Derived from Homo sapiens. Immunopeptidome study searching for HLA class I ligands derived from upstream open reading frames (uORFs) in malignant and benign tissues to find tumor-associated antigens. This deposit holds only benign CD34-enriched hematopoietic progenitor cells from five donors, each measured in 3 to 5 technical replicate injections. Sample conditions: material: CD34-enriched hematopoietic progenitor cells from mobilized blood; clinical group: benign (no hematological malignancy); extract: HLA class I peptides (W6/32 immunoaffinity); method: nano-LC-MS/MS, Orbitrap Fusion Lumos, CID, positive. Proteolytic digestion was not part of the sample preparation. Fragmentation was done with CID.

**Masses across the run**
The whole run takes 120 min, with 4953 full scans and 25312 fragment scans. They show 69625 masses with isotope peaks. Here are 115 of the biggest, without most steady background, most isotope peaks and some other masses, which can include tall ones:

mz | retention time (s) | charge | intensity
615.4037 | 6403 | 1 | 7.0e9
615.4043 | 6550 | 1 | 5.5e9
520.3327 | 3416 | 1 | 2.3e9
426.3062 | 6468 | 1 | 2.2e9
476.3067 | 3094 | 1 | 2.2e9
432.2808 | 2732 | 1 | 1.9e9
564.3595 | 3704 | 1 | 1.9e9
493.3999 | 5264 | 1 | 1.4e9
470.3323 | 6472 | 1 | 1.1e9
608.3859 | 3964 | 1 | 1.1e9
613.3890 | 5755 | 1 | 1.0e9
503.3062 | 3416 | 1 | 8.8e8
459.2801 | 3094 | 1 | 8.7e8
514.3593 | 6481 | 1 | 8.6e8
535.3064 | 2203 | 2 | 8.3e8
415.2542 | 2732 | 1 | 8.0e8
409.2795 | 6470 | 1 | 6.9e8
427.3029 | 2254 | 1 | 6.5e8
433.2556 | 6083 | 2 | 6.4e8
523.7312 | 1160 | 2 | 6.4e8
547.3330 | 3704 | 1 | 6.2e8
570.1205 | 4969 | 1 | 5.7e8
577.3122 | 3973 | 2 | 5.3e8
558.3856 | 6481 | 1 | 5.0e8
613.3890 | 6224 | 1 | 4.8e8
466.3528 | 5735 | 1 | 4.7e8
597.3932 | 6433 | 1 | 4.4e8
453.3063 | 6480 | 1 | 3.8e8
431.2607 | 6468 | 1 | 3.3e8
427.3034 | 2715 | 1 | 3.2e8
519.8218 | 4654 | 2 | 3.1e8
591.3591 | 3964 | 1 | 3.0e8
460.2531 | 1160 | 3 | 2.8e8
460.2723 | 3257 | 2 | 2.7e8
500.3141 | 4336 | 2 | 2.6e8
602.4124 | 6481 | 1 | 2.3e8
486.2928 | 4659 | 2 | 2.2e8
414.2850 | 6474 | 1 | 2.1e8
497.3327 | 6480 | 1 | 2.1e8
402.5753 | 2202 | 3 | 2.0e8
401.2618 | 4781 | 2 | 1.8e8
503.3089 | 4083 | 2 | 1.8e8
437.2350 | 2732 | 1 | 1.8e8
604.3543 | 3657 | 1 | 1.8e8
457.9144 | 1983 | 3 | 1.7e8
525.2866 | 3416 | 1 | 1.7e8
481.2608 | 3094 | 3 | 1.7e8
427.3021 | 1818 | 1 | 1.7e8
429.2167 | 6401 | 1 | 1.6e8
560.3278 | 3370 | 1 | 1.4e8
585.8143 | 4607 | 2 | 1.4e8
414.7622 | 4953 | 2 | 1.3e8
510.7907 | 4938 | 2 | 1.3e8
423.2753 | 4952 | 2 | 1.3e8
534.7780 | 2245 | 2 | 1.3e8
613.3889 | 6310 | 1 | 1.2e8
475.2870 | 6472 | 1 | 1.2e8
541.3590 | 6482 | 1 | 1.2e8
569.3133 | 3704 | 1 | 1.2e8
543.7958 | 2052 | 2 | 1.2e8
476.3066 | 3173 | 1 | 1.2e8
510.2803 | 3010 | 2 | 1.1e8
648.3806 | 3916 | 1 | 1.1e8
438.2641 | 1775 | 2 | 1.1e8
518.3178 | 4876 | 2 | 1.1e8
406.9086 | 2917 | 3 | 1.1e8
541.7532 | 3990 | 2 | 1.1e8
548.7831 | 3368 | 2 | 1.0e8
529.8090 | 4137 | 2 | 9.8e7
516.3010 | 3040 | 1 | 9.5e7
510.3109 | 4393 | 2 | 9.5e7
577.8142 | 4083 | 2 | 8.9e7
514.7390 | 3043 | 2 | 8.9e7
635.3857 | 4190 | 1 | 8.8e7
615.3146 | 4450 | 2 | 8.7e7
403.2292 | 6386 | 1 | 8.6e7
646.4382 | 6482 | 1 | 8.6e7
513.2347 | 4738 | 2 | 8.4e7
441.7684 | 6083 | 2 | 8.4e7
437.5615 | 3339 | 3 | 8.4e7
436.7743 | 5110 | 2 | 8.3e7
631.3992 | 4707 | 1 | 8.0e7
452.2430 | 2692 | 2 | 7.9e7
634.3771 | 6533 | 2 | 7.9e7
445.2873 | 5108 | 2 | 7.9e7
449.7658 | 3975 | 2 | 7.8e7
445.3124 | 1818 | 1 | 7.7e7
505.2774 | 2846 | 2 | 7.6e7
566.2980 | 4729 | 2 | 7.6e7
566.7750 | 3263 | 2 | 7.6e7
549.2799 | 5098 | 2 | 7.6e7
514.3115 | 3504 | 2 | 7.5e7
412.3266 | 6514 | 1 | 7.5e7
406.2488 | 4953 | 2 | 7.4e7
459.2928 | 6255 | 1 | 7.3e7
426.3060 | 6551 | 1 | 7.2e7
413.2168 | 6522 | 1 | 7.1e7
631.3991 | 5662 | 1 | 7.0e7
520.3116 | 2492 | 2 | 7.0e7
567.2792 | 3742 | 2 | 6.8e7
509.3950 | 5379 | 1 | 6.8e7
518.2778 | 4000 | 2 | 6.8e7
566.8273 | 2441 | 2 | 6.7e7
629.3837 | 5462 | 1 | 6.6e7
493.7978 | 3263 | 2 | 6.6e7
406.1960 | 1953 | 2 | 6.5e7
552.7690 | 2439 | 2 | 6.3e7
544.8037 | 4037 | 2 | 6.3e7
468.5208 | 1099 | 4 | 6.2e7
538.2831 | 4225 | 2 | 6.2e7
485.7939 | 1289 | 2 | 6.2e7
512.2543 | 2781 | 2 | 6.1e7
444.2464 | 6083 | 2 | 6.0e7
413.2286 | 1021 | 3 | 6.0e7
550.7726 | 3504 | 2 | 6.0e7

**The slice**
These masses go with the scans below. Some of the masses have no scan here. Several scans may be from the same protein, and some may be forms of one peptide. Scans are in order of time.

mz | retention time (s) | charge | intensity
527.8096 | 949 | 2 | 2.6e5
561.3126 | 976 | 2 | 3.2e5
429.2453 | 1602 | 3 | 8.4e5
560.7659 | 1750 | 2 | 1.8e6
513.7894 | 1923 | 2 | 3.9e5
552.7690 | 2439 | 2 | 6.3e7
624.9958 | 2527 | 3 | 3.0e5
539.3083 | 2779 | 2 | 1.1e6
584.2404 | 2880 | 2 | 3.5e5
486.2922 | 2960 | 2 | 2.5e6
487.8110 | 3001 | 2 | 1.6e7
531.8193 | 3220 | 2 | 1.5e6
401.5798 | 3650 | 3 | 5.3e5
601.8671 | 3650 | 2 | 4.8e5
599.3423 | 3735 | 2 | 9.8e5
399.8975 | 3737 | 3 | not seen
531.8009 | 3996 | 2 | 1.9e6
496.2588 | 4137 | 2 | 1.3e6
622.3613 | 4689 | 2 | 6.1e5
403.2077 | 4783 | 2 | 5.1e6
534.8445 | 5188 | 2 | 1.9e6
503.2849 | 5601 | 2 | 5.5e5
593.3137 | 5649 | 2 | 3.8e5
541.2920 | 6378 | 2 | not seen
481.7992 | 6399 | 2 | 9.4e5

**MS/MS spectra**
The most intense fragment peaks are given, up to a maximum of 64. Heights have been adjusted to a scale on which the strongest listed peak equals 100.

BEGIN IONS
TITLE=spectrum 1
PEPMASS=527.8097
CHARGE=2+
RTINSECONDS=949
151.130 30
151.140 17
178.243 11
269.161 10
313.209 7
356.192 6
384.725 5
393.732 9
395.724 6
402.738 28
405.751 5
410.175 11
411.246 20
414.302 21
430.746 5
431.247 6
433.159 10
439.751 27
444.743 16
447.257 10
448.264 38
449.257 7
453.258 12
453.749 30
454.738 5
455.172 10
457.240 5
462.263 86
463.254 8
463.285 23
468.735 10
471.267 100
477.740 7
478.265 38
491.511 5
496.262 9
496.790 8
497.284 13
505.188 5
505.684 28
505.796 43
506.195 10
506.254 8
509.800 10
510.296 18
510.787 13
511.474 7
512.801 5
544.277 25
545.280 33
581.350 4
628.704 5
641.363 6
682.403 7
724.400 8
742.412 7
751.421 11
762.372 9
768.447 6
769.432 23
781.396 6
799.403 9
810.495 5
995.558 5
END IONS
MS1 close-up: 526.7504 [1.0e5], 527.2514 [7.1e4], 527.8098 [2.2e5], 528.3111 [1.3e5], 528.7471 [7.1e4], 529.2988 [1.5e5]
Likeliest peptide: RRTALTSHL
Match confidence: 0.99
From: Zinc finger protein 747 (ZNF747, Q9BV97)
Peaks accounted for:
b8^2+: 462.263
b8-NH3^2+: 453.749
b7-NH3: 769.432
b8-H2O^2+: 453.258
y2: 269.161
b7^2+: 393.732
y7-H2O: 724.400
y7: 742.412
b6-NH3: 682.403
b2: 313.209
y6: 641.363
b7-H2O: 768.447
y3: 356.192
b7-H2O^2+: 384.725
y4: 457.240
b5-NH3: 581.350

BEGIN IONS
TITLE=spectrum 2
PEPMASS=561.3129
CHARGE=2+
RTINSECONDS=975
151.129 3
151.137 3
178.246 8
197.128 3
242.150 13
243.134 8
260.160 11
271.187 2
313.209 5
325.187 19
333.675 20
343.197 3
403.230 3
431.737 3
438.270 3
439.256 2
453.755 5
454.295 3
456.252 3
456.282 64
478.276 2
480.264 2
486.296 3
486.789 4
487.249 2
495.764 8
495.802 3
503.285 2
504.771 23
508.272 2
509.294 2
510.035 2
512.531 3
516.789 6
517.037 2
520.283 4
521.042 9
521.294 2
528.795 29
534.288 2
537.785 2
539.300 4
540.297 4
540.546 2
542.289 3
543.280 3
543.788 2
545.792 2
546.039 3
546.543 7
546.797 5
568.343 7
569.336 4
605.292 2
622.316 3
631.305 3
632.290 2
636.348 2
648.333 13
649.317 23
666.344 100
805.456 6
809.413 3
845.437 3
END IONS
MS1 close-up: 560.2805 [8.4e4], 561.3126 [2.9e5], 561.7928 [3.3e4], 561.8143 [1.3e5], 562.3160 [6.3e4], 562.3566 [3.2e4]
Likeliest peptide: RRHTDPVQL
Match confidence: 0.99
From: GRB2-related adapter protein 2 (GRAP2, O75791)
Peaks accounted for:
b5: 666.344
y4: 456.282
b5-NH3: 649.317
b5^2+: 333.675
internal-PVQ: 325.187
y2-H2O: 242.150
b5-H2O: 648.333
y2: 260.160
b8^2+: 495.764
y2-NH3: 243.134
b2: 313.209
internal-PV: 197.128
b7-NH3: 845.437
y7: 809.413
b7^2+: 431.737
y4-H2O: 438.270
b4-NH3: 534.288
b8-NH3^2+: 487.249
y4-NH3: 439.256

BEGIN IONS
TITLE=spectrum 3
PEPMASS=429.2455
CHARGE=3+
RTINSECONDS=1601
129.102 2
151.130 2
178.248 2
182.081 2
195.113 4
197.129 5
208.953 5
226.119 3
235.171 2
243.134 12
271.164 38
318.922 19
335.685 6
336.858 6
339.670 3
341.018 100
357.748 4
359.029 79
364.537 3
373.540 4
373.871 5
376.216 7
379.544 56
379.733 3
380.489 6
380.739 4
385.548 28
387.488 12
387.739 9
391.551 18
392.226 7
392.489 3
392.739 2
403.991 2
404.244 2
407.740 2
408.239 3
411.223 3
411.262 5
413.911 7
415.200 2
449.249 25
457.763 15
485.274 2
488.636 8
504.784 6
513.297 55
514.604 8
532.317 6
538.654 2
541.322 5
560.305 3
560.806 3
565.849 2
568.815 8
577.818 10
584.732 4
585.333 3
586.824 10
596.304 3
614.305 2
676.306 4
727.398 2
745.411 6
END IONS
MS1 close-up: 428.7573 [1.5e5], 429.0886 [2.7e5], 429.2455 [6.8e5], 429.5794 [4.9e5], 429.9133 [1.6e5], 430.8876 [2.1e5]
Likeliest peptide: RRIDEINKEL
Match confidence: 0.99
From: Structural maintenance of chromosomes protein 1A (SMC1A, Q14683)
Peaks accounted for:
b8^2+: 513.297
b4^2+: 271.164
b7^2+: 449.249
y2-H2O: 243.134
b9^2+: 577.818
b9-H2O^2+: 568.815
b6^2+: 392.226
y6: 745.411
b5^2+: 335.685
b8-NH3^2+: 504.784
b4: 541.322
y4-H2O: 485.274
y6-H2O: 727.398

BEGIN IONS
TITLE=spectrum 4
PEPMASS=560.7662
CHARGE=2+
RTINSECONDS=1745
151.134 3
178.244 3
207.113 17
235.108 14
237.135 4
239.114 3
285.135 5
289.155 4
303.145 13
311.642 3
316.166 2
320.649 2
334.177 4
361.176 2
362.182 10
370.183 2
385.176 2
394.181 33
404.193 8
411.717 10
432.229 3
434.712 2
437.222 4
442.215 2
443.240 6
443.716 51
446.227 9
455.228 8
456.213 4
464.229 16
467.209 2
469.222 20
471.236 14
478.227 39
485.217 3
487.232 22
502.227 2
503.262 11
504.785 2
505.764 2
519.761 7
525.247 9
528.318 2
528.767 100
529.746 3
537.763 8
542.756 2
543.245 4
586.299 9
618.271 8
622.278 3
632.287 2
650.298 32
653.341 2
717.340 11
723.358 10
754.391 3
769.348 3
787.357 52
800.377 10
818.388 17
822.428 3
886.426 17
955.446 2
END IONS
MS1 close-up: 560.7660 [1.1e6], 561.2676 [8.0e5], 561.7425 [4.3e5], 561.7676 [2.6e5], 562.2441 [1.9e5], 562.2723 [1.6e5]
Likeliest peptide: AYVHM[Oxidation]VTHF
Match confidence: 0.99
From: Bax inhibitor 1 (TMBIM6, P55061)
Peaks accounted for:
parent-CH4SO^2+: 528.767
y6: 787.357
y7^2+: 443.716
b8^2+: 478.227
y6^2+: 394.181
y5: 650.298
b8-H2O^2+: 469.222
b7: 818.388
a2: 207.113
y7: 886.426
b4: 471.236
b2: 235.108
y2: 303.145
b6: 717.340
y4: 503.262
y6-CH4SO: 723.358
y6-CH4SO^2+: 362.182
b7-H2O: 800.377
y7-CH4SO^2+: 411.717
y8^2+: 525.247
y5-CH4SO: 586.299
y3: 404.193
b5: 618.271
a4: 443.240
y2-H2O: 285.135
b3: 334.177
internal-VH: 237.135
b7-CH4SO: 754.391
y6-H2O: 769.348
y7-CH4SO: 822.428
internal-TH: 239.114
internal-HM[Oxidation]VT: 485.217
b6-CH4SO: 653.341
y7-H2O^2+: 434.712
b8: 955.446
b3-H2O: 316.166
y5-H2O: 632.287
y6-H2O^2+: 385.176

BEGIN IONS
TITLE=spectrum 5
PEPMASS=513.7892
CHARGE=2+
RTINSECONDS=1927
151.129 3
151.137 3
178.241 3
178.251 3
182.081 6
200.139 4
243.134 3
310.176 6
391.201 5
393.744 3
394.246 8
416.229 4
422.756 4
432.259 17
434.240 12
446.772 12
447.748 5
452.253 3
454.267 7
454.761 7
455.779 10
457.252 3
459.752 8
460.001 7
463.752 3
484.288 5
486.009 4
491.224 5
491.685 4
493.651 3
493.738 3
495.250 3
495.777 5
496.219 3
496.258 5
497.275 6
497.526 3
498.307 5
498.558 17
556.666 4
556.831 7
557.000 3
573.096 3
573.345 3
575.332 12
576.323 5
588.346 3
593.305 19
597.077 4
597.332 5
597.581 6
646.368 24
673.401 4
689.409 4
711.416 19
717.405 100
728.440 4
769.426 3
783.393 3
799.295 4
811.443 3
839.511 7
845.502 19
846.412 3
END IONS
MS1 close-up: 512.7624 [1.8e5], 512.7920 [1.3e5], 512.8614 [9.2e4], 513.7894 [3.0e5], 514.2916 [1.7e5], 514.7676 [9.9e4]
Likeliest peptide: TRFGIAAKY
Match confidence: 0.99
From: Non-selective voltage-gated ion channel VDAC2 (VDAC2, P45880) (or a close relative)
Peaks accounted for:
b7: 717.405
b6: 646.368
b8: 845.502
b5: 575.332
y4-H2O: 434.240
y2: 310.176
y1: 182.081
a7: 689.409
y4: 452.253
y7: 769.426

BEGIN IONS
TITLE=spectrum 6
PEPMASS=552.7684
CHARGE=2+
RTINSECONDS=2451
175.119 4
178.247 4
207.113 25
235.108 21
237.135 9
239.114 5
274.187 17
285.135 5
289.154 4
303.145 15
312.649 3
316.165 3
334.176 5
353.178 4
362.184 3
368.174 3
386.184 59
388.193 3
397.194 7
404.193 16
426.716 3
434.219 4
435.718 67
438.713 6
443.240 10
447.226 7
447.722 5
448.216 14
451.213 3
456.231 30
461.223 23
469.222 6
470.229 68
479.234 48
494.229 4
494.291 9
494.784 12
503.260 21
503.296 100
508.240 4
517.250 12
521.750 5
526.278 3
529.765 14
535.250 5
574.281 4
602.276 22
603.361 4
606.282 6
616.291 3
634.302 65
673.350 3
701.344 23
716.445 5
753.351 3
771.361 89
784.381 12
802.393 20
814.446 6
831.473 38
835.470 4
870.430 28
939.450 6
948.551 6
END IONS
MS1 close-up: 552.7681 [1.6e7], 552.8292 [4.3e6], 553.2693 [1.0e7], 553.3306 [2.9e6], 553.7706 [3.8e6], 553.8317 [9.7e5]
Against scan 4, this peptide measures about 16.00 Da lighter. The peaks in common include that scan's b2, b3, y2, y3 and y4. Shifted by that mass, divided by the ion's charge: scan 4's b5 to 602.276, b6 to 701.344, b7 to 802.393, b8 to 939.450, b8^2+ to 470.229.
Likeliest peptide: AYVHMVTHF
Match confidence: 0.99
From: Bax inhibitor 1 (TMBIM6, P55061)
Peaks accounted for:
y6: 771.361
b8^2+: 470.229
y7^2+: 435.718
y5: 634.302
y6^2+: 386.184
y7: 870.430
a2: 207.113
b8-H2O^2+: 461.223
b6: 701.344
b5: 602.276
b2: 235.108
y4: 503.260
b7: 802.393
y3: 404.193
y2: 303.145
b7-H2O: 784.381
y8^2+: 517.250
internal-VH: 237.135
b8: 939.450
internal-HMVT: 469.222
internal-TH: 239.114
b3: 334.176
y2-H2O: 285.135
a5: 574.281
y8-H2O^2+: 508.240
y5-H2O: 616.291
internal-VHM: 368.174
y6-H2O: 753.351
b3-H2O: 316.165
a6: 673.350
y7-H2O^2+: 426.716

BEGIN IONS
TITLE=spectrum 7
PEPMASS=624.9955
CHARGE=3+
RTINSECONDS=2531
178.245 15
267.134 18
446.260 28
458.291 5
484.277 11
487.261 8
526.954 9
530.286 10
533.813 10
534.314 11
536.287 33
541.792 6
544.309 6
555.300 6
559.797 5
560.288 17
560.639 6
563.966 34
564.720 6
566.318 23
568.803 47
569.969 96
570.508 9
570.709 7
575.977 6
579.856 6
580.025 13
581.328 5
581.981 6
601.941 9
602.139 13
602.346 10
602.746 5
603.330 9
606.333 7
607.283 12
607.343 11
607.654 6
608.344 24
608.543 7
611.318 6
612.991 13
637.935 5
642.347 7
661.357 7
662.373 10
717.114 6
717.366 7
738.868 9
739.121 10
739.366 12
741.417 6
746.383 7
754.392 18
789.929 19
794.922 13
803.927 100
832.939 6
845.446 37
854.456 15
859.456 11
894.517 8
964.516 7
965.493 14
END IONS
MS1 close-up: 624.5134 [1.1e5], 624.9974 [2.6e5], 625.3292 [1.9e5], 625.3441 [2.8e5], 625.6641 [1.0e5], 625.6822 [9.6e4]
Likeliest peptide: unknown

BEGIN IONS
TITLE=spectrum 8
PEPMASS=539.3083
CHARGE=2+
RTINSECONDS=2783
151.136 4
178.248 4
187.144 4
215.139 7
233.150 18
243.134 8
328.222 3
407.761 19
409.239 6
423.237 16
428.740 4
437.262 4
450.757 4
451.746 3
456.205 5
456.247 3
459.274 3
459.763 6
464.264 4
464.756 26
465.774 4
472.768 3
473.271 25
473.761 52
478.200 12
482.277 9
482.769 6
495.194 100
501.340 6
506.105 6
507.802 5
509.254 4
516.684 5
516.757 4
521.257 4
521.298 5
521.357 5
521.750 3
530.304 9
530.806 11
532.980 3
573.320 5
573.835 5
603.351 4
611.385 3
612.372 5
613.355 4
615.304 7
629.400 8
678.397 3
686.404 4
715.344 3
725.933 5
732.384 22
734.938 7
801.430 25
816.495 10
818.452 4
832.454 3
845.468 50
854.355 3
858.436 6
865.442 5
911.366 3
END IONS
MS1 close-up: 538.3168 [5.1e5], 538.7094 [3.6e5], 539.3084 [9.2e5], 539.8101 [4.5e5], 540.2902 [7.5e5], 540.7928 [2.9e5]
Likeliest peptide: FGYKHVLTL
Match confidence: 0.99
From: Integrin beta-3 (ITGB3, P05106)
Peaks accounted for:
b8^2+: 473.761
b7: 845.468
b8-H2O^2+: 464.756
b6: 732.384
y2: 233.150
b7^2+: 423.237
parent-H2O^2+ 13C: 530.806
parent-H2O^2+: 530.304
y2-H2O: 215.139
b5-H2O: 615.304
y8^2+: 465.774
y7^2+: 437.262
y3-H2O: 328.222

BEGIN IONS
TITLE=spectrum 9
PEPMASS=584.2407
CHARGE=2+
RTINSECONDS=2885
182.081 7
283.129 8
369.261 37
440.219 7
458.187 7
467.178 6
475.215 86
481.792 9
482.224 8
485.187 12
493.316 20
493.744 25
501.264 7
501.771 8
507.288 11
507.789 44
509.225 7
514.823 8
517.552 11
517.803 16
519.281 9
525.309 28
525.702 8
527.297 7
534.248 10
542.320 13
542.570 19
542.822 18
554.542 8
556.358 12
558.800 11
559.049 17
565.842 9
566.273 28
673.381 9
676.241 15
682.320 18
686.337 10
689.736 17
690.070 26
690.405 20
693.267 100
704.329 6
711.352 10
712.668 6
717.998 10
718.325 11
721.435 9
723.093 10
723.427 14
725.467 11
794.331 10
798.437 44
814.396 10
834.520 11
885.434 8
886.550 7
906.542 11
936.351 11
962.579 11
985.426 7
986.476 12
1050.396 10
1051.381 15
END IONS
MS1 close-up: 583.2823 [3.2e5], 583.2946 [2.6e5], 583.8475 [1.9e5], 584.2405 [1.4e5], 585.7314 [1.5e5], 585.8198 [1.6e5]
Likeliest peptide: NQMDGFDQNV
Match confidence: 0.85
Other contenders: another sequence or form (prob. 0.15)
From: 26S proteasome regulatory subunit 6B (PSMC4, P43686)
Peaks accounted for:
b6: 693.267
y4: 475.215
b6-NH3: 676.241
b8: 936.351
y7: 794.331
b9: 1050.396
y4-NH3: 458.187

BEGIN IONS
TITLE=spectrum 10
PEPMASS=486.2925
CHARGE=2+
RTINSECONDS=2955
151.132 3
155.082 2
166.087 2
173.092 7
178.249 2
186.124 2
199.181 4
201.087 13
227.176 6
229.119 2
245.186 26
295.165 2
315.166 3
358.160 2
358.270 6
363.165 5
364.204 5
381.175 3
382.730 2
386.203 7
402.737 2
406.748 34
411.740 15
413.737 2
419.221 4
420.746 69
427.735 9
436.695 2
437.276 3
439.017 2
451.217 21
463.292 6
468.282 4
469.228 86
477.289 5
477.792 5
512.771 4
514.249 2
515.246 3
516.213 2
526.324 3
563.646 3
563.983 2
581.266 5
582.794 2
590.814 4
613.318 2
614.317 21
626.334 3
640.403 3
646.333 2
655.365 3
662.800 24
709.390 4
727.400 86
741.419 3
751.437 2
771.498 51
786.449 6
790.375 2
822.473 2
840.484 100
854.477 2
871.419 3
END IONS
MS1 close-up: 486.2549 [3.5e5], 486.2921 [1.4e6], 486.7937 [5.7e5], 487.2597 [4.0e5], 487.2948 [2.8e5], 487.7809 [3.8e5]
Likeliest peptide: AEGKEVLLL
Match confidence: 0.99
From: Cell adhesion molecule CEACAM3 (CEACAM3, P40198) (or a close relative)
Peaks accounted for:
b8: 840.484
b7: 727.400
b8^2+: 420.746
y7: 771.498
y2: 245.186
b6: 614.317
b8-H2O^2+: 411.740
b2: 201.087
a2: 173.092
b4: 386.203
y3: 358.270
y2-H2O: 227.176
parent-H2O^2+ 13C: 477.792
parent-H2O^2+: 477.289
b7^2+: 364.204
b7-H2O: 709.390
internal-EGK: 315.166
b5: 515.246
internal-GK: 186.124
internal-EV: 229.119
b8-H2O: 822.473

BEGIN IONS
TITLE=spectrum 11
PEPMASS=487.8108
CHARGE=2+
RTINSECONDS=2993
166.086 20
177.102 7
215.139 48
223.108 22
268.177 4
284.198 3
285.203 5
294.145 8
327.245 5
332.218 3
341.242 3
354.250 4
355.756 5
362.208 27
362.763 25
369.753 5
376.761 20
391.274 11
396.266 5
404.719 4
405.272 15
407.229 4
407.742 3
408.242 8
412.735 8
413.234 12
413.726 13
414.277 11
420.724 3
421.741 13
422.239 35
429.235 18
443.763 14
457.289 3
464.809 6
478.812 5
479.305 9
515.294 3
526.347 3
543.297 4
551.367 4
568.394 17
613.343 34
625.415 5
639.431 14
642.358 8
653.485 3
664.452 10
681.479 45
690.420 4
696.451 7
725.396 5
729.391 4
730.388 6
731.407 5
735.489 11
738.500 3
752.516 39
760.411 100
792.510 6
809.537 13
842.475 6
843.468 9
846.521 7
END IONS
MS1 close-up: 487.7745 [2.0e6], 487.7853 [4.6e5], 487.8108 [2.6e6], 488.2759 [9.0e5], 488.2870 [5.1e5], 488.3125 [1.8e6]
Likeliest peptide: KRLGLLAGF
Match confidence: 0.99
From: Bax inhibitor 1 (TMBIM6, P55061)
Peaks accounted for:
b6: 681.479
b7: 752.516
y2: 223.108
b7^2+: 376.761
y1: 166.086
b5: 568.394
b8^2+: 405.272
b8: 809.537
b7-NH3: 735.489
b6-NH3: 664.452
y3: 294.145
y8: 846.521
b8-NH3: 792.510
b2: 285.203
b8-H2O^2+: 396.266
b5-NH3: 551.367
b2-NH3: 268.177
y7: 690.420
y4: 407.229
internal-LGL: 284.198
b6^2+: 341.242
a6: 653.485
Another precursor seems to contribute: SRAGLQFPV/2 at m/z 487.77, with y2 215.139, y3 362.208, b6 613.343, y7 731.407, b7 760.411

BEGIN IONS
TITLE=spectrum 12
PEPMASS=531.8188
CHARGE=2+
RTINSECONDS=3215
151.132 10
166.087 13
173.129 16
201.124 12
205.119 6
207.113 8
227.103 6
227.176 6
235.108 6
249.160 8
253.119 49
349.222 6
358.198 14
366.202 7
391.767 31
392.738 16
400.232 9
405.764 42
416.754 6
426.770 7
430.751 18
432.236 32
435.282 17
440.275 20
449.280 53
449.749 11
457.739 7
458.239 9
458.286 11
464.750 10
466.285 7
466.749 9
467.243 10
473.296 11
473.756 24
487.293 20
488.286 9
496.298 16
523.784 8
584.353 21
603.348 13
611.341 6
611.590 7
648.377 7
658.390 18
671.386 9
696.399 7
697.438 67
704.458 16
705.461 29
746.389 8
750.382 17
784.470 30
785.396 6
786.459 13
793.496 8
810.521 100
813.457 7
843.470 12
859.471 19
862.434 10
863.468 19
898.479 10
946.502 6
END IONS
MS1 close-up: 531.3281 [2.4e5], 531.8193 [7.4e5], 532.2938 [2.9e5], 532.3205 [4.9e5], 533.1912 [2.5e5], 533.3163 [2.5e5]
Likeliest peptide: KRDALLLSF
Match confidence: 0.99
From: Cleavage and polyadenylation specificity factor subunit 1 (CPSF1, Q10570)
Peaks accounted for:
b7: 810.521
b6: 697.438
b8^2+: 449.280
y2: 253.119
b7^2+: 405.764
b5: 584.353
b8-H2O^2+: 440.275
y1: 166.087
b3: 400.232
b7-NH3: 793.496
y3: 366.202
y2-H2O: 235.108
b6^2+: 349.222

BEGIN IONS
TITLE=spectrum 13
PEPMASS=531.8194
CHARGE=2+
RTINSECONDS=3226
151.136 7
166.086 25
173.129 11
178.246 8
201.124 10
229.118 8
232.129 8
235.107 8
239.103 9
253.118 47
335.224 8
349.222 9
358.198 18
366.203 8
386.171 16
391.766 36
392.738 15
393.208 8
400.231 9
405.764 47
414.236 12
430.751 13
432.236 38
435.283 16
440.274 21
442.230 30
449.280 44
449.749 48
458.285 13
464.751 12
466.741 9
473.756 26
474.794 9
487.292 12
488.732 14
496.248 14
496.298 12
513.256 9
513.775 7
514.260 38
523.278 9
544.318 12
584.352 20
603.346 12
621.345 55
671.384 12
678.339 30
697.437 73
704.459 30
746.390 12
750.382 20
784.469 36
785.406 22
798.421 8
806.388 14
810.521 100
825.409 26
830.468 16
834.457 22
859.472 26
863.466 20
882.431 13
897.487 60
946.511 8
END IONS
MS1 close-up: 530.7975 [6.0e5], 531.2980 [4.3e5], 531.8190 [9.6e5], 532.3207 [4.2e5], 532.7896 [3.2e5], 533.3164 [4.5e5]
The same precursor as scan 12 and at about the same time. Recurring here: that scan's b6, b6^2+, b7, b7^2+, b8^2+, y1, y2 and y3.
Likeliest peptide: KRDALLLSF
Match confidence: 0.99
From: Cleavage and polyadenylation specificity factor subunit 1 (CPSF1, Q10570)
Peaks accounted for:
b7: 810.521
b6: 697.437
y2: 253.118
b7^2+: 405.764
b8^2+: 449.280
y1: 166.086
b8-H2O^2+: 440.274
b5: 584.352
b3: 400.231
b6^2+: 349.222
y2-H2O: 235.107
y3: 366.203

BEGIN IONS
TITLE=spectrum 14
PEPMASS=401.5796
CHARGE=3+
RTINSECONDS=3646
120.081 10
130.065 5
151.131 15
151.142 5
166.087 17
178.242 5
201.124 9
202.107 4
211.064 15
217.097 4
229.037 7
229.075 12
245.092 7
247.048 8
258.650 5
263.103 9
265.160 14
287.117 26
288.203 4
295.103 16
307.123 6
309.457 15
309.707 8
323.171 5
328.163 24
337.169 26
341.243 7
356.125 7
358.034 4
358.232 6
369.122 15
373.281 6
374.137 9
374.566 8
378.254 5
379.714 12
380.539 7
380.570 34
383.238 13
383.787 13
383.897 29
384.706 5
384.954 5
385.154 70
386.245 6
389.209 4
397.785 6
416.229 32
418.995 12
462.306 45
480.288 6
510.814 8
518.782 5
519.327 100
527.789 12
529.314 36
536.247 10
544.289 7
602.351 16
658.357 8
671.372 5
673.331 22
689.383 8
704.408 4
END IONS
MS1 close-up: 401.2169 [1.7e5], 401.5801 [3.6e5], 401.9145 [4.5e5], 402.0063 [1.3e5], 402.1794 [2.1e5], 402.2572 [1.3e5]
Likeliest peptide: KRILGLLENF
Match confidence: 0.90
From: Beta-catenin-like protein 1 (CTNNBL1, Q8WYA6)
Peaks accounted for:
b9^2+: 519.327
b8^2+: 462.306
y1: 166.087
immonium F: 120.081
y2-NH3: 263.103
b9-NH3^2+: 510.814
b6^2+: 341.243
b7^2+: 397.785
Another precursor seems to contribute: KQWTEILHF/3 at m/z 401.22, with y3 416.229, y4 529.314, b4 544.289, y5 658.357, b5 673.331

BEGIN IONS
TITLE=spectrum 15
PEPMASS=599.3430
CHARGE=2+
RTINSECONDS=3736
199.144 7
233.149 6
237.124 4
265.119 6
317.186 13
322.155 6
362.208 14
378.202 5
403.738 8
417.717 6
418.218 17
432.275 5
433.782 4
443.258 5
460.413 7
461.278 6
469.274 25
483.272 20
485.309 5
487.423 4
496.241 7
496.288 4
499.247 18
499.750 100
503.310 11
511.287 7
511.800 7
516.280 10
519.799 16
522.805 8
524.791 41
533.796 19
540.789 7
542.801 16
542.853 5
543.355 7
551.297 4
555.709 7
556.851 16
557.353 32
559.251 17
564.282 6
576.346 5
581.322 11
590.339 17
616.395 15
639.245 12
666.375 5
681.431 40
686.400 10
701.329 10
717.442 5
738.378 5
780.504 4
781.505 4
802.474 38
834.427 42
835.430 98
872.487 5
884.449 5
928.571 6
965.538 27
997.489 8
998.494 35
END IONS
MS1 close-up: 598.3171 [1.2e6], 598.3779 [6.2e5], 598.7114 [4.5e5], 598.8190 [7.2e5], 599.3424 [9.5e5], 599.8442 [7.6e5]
Likeliest peptide: ARFKLWYTL
Match confidence: 0.99
From: NADH-cytochrome b5 reductase 3 (CYB5R3, P00387)
Peaks accounted for:
b8-H2O^2+: 524.791
b6: 802.474
b7: 965.538
b7^2+: 483.272
b8^2+: 533.796
parent-H2O^2+: 590.339
b5: 616.395
b4: 503.310
y2: 233.149
y4-H2O: 564.282
y3-H2O: 378.202
internal-RFK: 432.275
Another precursor seems to contribute: VVYPWTQRF/2 at m/z 598.32, with b2 199.144, b3 362.208, y4 551.297, y6 834.427, y7 997.489

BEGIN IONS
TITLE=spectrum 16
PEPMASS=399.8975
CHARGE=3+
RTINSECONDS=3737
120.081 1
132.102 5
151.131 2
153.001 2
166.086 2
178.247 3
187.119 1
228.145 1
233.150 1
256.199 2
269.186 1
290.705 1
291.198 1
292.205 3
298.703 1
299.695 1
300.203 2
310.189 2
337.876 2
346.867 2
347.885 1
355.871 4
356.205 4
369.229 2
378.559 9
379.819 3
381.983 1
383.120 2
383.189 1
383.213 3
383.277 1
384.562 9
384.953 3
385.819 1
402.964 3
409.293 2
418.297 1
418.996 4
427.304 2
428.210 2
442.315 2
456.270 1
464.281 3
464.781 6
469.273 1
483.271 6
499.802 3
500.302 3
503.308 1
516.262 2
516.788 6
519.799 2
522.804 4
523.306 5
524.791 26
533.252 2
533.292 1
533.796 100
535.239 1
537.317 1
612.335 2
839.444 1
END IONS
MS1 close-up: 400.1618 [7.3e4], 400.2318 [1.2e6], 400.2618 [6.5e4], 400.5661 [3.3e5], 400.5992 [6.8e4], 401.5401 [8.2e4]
The same neutral mass as scan 15, at another charge and at about the same time. Shared peaks include scan 15's b4, b7^2+, b8^2+ and y2.
Likeliest peptide: ARFKLWYTL
Match confidence: 0.95
From: NADH-cytochrome b5 reductase 3 (CYB5R3, P00387)
Peaks accounted for:
b8^2+: 533.796
b8-H2O^2+: 524.791
b7^2+: 483.271
y1: 132.102
immonium F: 120.081
b5-H2O^2+: 299.695
b2: 228.145
y2: 233.150
b4: 503.308

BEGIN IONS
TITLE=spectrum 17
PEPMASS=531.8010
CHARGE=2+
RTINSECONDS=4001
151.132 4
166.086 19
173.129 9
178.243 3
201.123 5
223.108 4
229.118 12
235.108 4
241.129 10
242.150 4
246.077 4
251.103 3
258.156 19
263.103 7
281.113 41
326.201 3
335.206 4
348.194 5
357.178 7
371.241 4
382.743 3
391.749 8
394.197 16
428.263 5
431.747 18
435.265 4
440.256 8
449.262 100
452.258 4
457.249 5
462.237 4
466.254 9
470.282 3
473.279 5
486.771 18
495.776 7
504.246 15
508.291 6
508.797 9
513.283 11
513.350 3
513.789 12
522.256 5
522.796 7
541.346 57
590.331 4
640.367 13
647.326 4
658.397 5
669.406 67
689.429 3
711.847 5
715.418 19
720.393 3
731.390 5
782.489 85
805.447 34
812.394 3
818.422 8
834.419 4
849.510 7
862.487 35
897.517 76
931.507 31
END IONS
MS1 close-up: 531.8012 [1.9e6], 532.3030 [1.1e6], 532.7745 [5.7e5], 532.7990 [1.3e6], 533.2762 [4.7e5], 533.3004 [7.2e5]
Likeliest peptide: TRLGIQLDF
Match confidence: 0.99
From: Structural maintenance of chromosomes protein 1A (SMC1A, Q14683)
Peaks accounted for:
b8^2+: 449.262
b7: 782.489
b8: 897.517
b6: 669.406
b5: 541.346
y2: 281.113
y7: 805.447
b2: 258.156
y1: 166.086
y3: 394.197
y4-H2O: 504.246
internal-LD: 229.118
b2-NH3: 241.129
b7^2+: 391.749
b8-H2O^2+: 440.256
internal-QLD: 357.178
parent-H2O^2+: 522.796
y2-H2O: 263.103
b4: 428.263
y4: 522.256
b3: 371.241
b6^2+: 335.206
internal-IQ: 242.150
a5: 513.350
b7-H2O^2+: 382.743
b6-H2O^2+: 326.201
Another precursor seems to contribute: SLFGGKPMII/2 at m/z 531.80, with b2 201.123, b3 348.194, b5 462.237, y4 473.279, b6 590.331, y6 658.397, y7 715.418, b8 818.422, y8 862.487, b9 931.507

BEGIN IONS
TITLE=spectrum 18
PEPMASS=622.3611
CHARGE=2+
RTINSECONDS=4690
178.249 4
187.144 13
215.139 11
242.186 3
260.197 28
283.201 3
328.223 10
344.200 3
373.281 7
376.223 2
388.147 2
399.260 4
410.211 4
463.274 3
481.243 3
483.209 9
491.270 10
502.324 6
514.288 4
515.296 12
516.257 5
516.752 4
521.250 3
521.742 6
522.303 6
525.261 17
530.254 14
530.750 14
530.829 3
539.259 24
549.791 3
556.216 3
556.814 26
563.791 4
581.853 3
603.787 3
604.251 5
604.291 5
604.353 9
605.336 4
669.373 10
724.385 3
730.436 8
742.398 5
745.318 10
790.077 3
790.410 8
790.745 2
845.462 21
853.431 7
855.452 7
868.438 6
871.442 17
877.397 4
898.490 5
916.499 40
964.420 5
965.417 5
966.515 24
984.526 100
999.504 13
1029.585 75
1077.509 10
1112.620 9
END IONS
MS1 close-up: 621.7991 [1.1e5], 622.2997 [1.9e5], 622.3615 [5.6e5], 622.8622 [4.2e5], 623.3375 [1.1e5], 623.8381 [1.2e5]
Likeliest peptide: TLLADDLEIKL
Match confidence: 0.99
From: Protein EVI2B (EVI2B, P34910)
Peaks accounted for:
b9: 984.526
y9: 1029.585
y8: 916.499
y2: 260.197
b10^2+: 556.814
b9-H2O: 966.515
y7: 845.462
b8: 871.442
a2: 187.144
y9^2+: 515.296
b2: 215.139
b3: 328.223
b10: 1112.620
y6: 730.436
b8-H2O: 853.431
y3: 373.281
y4: 502.324
y8-H2O: 898.490
b7: 742.398
b5: 514.288
b4: 399.260
y2-H2O: 242.186
b7-H2O: 724.385
Another precursor seems to contribute: NEGSWFRSLF/2 at m/z 621.80, with b4 388.147, y4 522.303, y5 669.373, y6 855.452, b7 877.397, y8 999.504, b9 1077.509

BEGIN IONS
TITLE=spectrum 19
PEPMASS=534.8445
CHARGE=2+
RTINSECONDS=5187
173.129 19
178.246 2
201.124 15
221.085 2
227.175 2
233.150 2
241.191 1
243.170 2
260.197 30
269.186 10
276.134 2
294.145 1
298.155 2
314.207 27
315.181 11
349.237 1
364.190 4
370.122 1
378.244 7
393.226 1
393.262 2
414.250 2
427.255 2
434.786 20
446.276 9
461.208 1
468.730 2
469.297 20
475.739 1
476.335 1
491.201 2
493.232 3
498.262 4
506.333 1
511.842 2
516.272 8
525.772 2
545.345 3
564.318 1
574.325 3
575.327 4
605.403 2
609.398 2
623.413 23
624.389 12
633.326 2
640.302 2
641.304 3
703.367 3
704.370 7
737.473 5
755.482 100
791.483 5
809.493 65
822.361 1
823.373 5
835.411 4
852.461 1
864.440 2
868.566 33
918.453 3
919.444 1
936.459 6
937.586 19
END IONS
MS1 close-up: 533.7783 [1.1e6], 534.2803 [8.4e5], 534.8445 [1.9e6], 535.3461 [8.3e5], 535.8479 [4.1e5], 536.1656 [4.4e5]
Likeliest peptide: SLLPLVWKI
Match confidence: 0.99
From: Lysosomal-trafficking regulator (LYST, Q99698)
Peaks accounted for:
y6: 755.482
b7: 809.493
y7: 868.566
y2: 260.197
b3: 314.207
b6: 623.413
y7^2+: 434.786
b8^2+: 469.297
a2: 173.129
b8: 937.586
b2: 201.124
internal-PLVWK: 624.389
internal-WK: 315.181
y3: 446.276
y6^2+: 378.244
b7-H2O: 791.483
y4: 545.345
y2-NH3: 243.170
b6-H2O: 605.403
internal-VWK: 414.250
b5-H2O: 506.333
Another precursor seems to contribute: ILAEFEMTL/2 at m/z 533.78, with b2 227.175, y2 233.150, y3 364.190, b4 427.255, y4 493.232, b5 574.325, y5 640.302, b6 703.367

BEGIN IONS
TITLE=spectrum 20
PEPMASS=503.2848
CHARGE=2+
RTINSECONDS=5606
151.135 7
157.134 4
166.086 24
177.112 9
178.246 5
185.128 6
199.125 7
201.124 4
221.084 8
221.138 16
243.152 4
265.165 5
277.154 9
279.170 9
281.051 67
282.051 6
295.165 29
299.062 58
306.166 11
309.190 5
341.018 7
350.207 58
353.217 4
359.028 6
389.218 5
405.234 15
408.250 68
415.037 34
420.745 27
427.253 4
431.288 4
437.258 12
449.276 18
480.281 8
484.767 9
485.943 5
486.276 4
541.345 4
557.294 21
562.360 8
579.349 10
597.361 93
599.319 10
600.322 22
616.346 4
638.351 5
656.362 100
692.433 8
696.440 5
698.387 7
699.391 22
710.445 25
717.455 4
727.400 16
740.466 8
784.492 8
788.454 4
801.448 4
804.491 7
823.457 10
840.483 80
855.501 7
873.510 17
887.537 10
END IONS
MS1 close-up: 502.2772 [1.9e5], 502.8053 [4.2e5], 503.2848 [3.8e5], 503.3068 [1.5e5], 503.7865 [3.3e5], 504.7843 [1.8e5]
Likeliest peptide: NESIIVALF
Match confidence: 0.99
From: Ubiquitin carboxyl-terminal hydrolase 8 (USP8, P40818)
Peaks accounted for:
b6: 656.362
b8: 840.483
y3: 350.207
y1: 166.086
b5: 557.294
y4: 449.276
y8-H2O: 873.510
b7: 727.400
b8-NH3: 823.457
y2: 279.170
y5: 562.360
b6-H2O: 638.351
Another precursor seems to contribute: SISPIVLYL/2 at m/z 502.81, with b2 201.124, y2 295.165, y3 408.250, b6 597.361, b7 710.445, y6 717.455, y7 804.491

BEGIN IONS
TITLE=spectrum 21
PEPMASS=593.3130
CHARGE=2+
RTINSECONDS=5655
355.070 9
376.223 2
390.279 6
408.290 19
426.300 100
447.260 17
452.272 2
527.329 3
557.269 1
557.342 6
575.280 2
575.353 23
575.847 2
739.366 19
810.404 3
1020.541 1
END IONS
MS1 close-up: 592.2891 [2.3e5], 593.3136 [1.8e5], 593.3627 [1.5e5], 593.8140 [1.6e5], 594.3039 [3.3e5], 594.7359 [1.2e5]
Likeliest peptide: IYADYIAPLF
Match confidence: 0.90
From: CAAX prenyl protease 1 homolog (ZMPSTE24, O75844)
Peaks accounted for:
b6: 739.366
y4: 447.260
b7: 810.404
y3: 376.223
b9: 1020.541

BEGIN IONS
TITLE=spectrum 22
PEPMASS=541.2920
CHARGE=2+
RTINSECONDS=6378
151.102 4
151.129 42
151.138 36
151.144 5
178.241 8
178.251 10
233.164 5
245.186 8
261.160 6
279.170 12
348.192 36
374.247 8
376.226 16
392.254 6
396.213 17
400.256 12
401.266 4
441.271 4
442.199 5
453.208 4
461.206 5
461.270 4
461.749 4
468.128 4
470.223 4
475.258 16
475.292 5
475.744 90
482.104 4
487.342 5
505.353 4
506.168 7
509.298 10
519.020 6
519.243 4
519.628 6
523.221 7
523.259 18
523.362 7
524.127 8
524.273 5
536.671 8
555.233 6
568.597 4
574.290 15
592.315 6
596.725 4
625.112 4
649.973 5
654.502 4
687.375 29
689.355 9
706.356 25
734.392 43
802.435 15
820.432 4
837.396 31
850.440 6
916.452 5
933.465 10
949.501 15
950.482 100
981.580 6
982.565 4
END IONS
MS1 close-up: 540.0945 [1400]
Likeliest peptide: FLSPFNMIL
Match confidence: 0.99
From: PRA1 family protein 3 (ARL6IP5, O75915)
Peaks accounted for:
b8: 950.482
y6: 734.392
b3: 348.192
b7: 837.396
b6: 706.356
y3: 376.226
y2: 245.186
b2: 261.160
b5: 592.315
a2: 233.164

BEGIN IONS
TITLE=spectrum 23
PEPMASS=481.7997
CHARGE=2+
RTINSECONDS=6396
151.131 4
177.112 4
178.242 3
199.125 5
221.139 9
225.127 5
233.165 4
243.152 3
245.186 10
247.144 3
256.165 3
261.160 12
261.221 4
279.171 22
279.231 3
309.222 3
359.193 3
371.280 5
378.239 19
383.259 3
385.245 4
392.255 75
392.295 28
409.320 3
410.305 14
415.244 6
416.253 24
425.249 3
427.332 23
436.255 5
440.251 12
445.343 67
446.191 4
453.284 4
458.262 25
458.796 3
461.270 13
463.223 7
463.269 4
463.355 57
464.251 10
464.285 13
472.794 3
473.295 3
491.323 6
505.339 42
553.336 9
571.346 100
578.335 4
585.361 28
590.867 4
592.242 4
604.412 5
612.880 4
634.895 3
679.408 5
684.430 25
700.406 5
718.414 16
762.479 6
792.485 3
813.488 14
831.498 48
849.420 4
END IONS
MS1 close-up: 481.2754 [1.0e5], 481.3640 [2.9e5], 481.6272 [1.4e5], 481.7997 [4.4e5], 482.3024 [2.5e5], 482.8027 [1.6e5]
Likeliest peptide: SLASVIFLL
Match confidence: 0.99
From: 7-dehydrocholesterol reductase (DHCR7, Q9UBM7)
Peaks accounted for:
b6: 571.346
y3: 392.255
b8: 831.498
y4: 505.339
b5: 458.262
b7: 718.414
b8-H2O: 813.488
b5-H2O: 440.251
internal-IF: 261.160
y2: 245.186
b6-H2O: 553.336
y7: 762.479
b7-H2O: 700.406
y5: 604.412
internal-IF-CO: 233.165
b4: 359.193
parent-H2O^2+ 13C: 473.295
parent-H2O^2+: 472.794

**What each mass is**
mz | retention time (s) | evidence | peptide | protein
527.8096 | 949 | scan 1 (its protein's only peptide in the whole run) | RRTALTSHL | ZNF747 (rests on one peptide)
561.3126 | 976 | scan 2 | RRHTDPVQL | GRAP2
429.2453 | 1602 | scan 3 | RRIDEINKEL | SMC1A
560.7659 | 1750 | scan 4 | AYVHM[Oxidation]VTHF | TMBIM6
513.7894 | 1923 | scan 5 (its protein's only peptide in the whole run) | TRFGIAAKY | VDAC2 (or a close relative) (rests on one peptide)
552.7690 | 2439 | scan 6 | AYVHMVTHF | TMBIM6
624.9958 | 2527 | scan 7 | no label | -
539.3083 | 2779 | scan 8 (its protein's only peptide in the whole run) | FGYKHVLTL | ITGB3 (rests on one peptide)
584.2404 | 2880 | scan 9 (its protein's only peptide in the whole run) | NQMDGFDQNV | PSMC4 (rests on one peptide)
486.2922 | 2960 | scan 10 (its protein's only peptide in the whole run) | AEGKEVLLL | CEACAM3 (or a close relative) (rests on one peptide)
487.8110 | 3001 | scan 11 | KRLGLLAGF | TMBIM6
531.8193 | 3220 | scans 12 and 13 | KRDALLLSF | CPSF1
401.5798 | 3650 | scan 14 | KRILGLLENF | CTNNBL1
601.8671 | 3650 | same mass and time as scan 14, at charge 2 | KRILGLLENF | CTNNBL1
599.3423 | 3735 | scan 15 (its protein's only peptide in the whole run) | ARFKLWYTL | CYB5R3 (rests on one peptide)
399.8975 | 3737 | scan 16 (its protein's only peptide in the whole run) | ARFKLWYTL | CYB5R3 (rests on one peptide)
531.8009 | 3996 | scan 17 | TRLGIQLDF | SMC1A
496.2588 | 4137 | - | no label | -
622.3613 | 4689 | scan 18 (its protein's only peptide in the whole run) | TLLADDLEIKL | EVI2B (rests on one peptide)
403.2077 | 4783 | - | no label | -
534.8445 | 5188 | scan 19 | SLLPLVWKI | LYST
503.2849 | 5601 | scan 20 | NESIIVALF | USP8
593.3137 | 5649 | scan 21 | IYADYIAPLF | ZMPSTE24
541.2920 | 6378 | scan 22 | FLSPFNMIL | ARL6IP5
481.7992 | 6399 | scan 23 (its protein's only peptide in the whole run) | SLASVIFLL | DHCR7 (rests on one peptide)

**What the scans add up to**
- Scans 3 and 17: 2 peptides of Structural maintenance of chromosomes protein 1A (SMC1A, Q14683). These scans cover residues 468-477 and 815-823 of its 1233 residues.
- Scans 4, 6 and 11: 2 peptides of Bax inhibitor 1 (TMBIM6, P55061). These scans cover residues 45-53 and 83-91 of its 237 residues.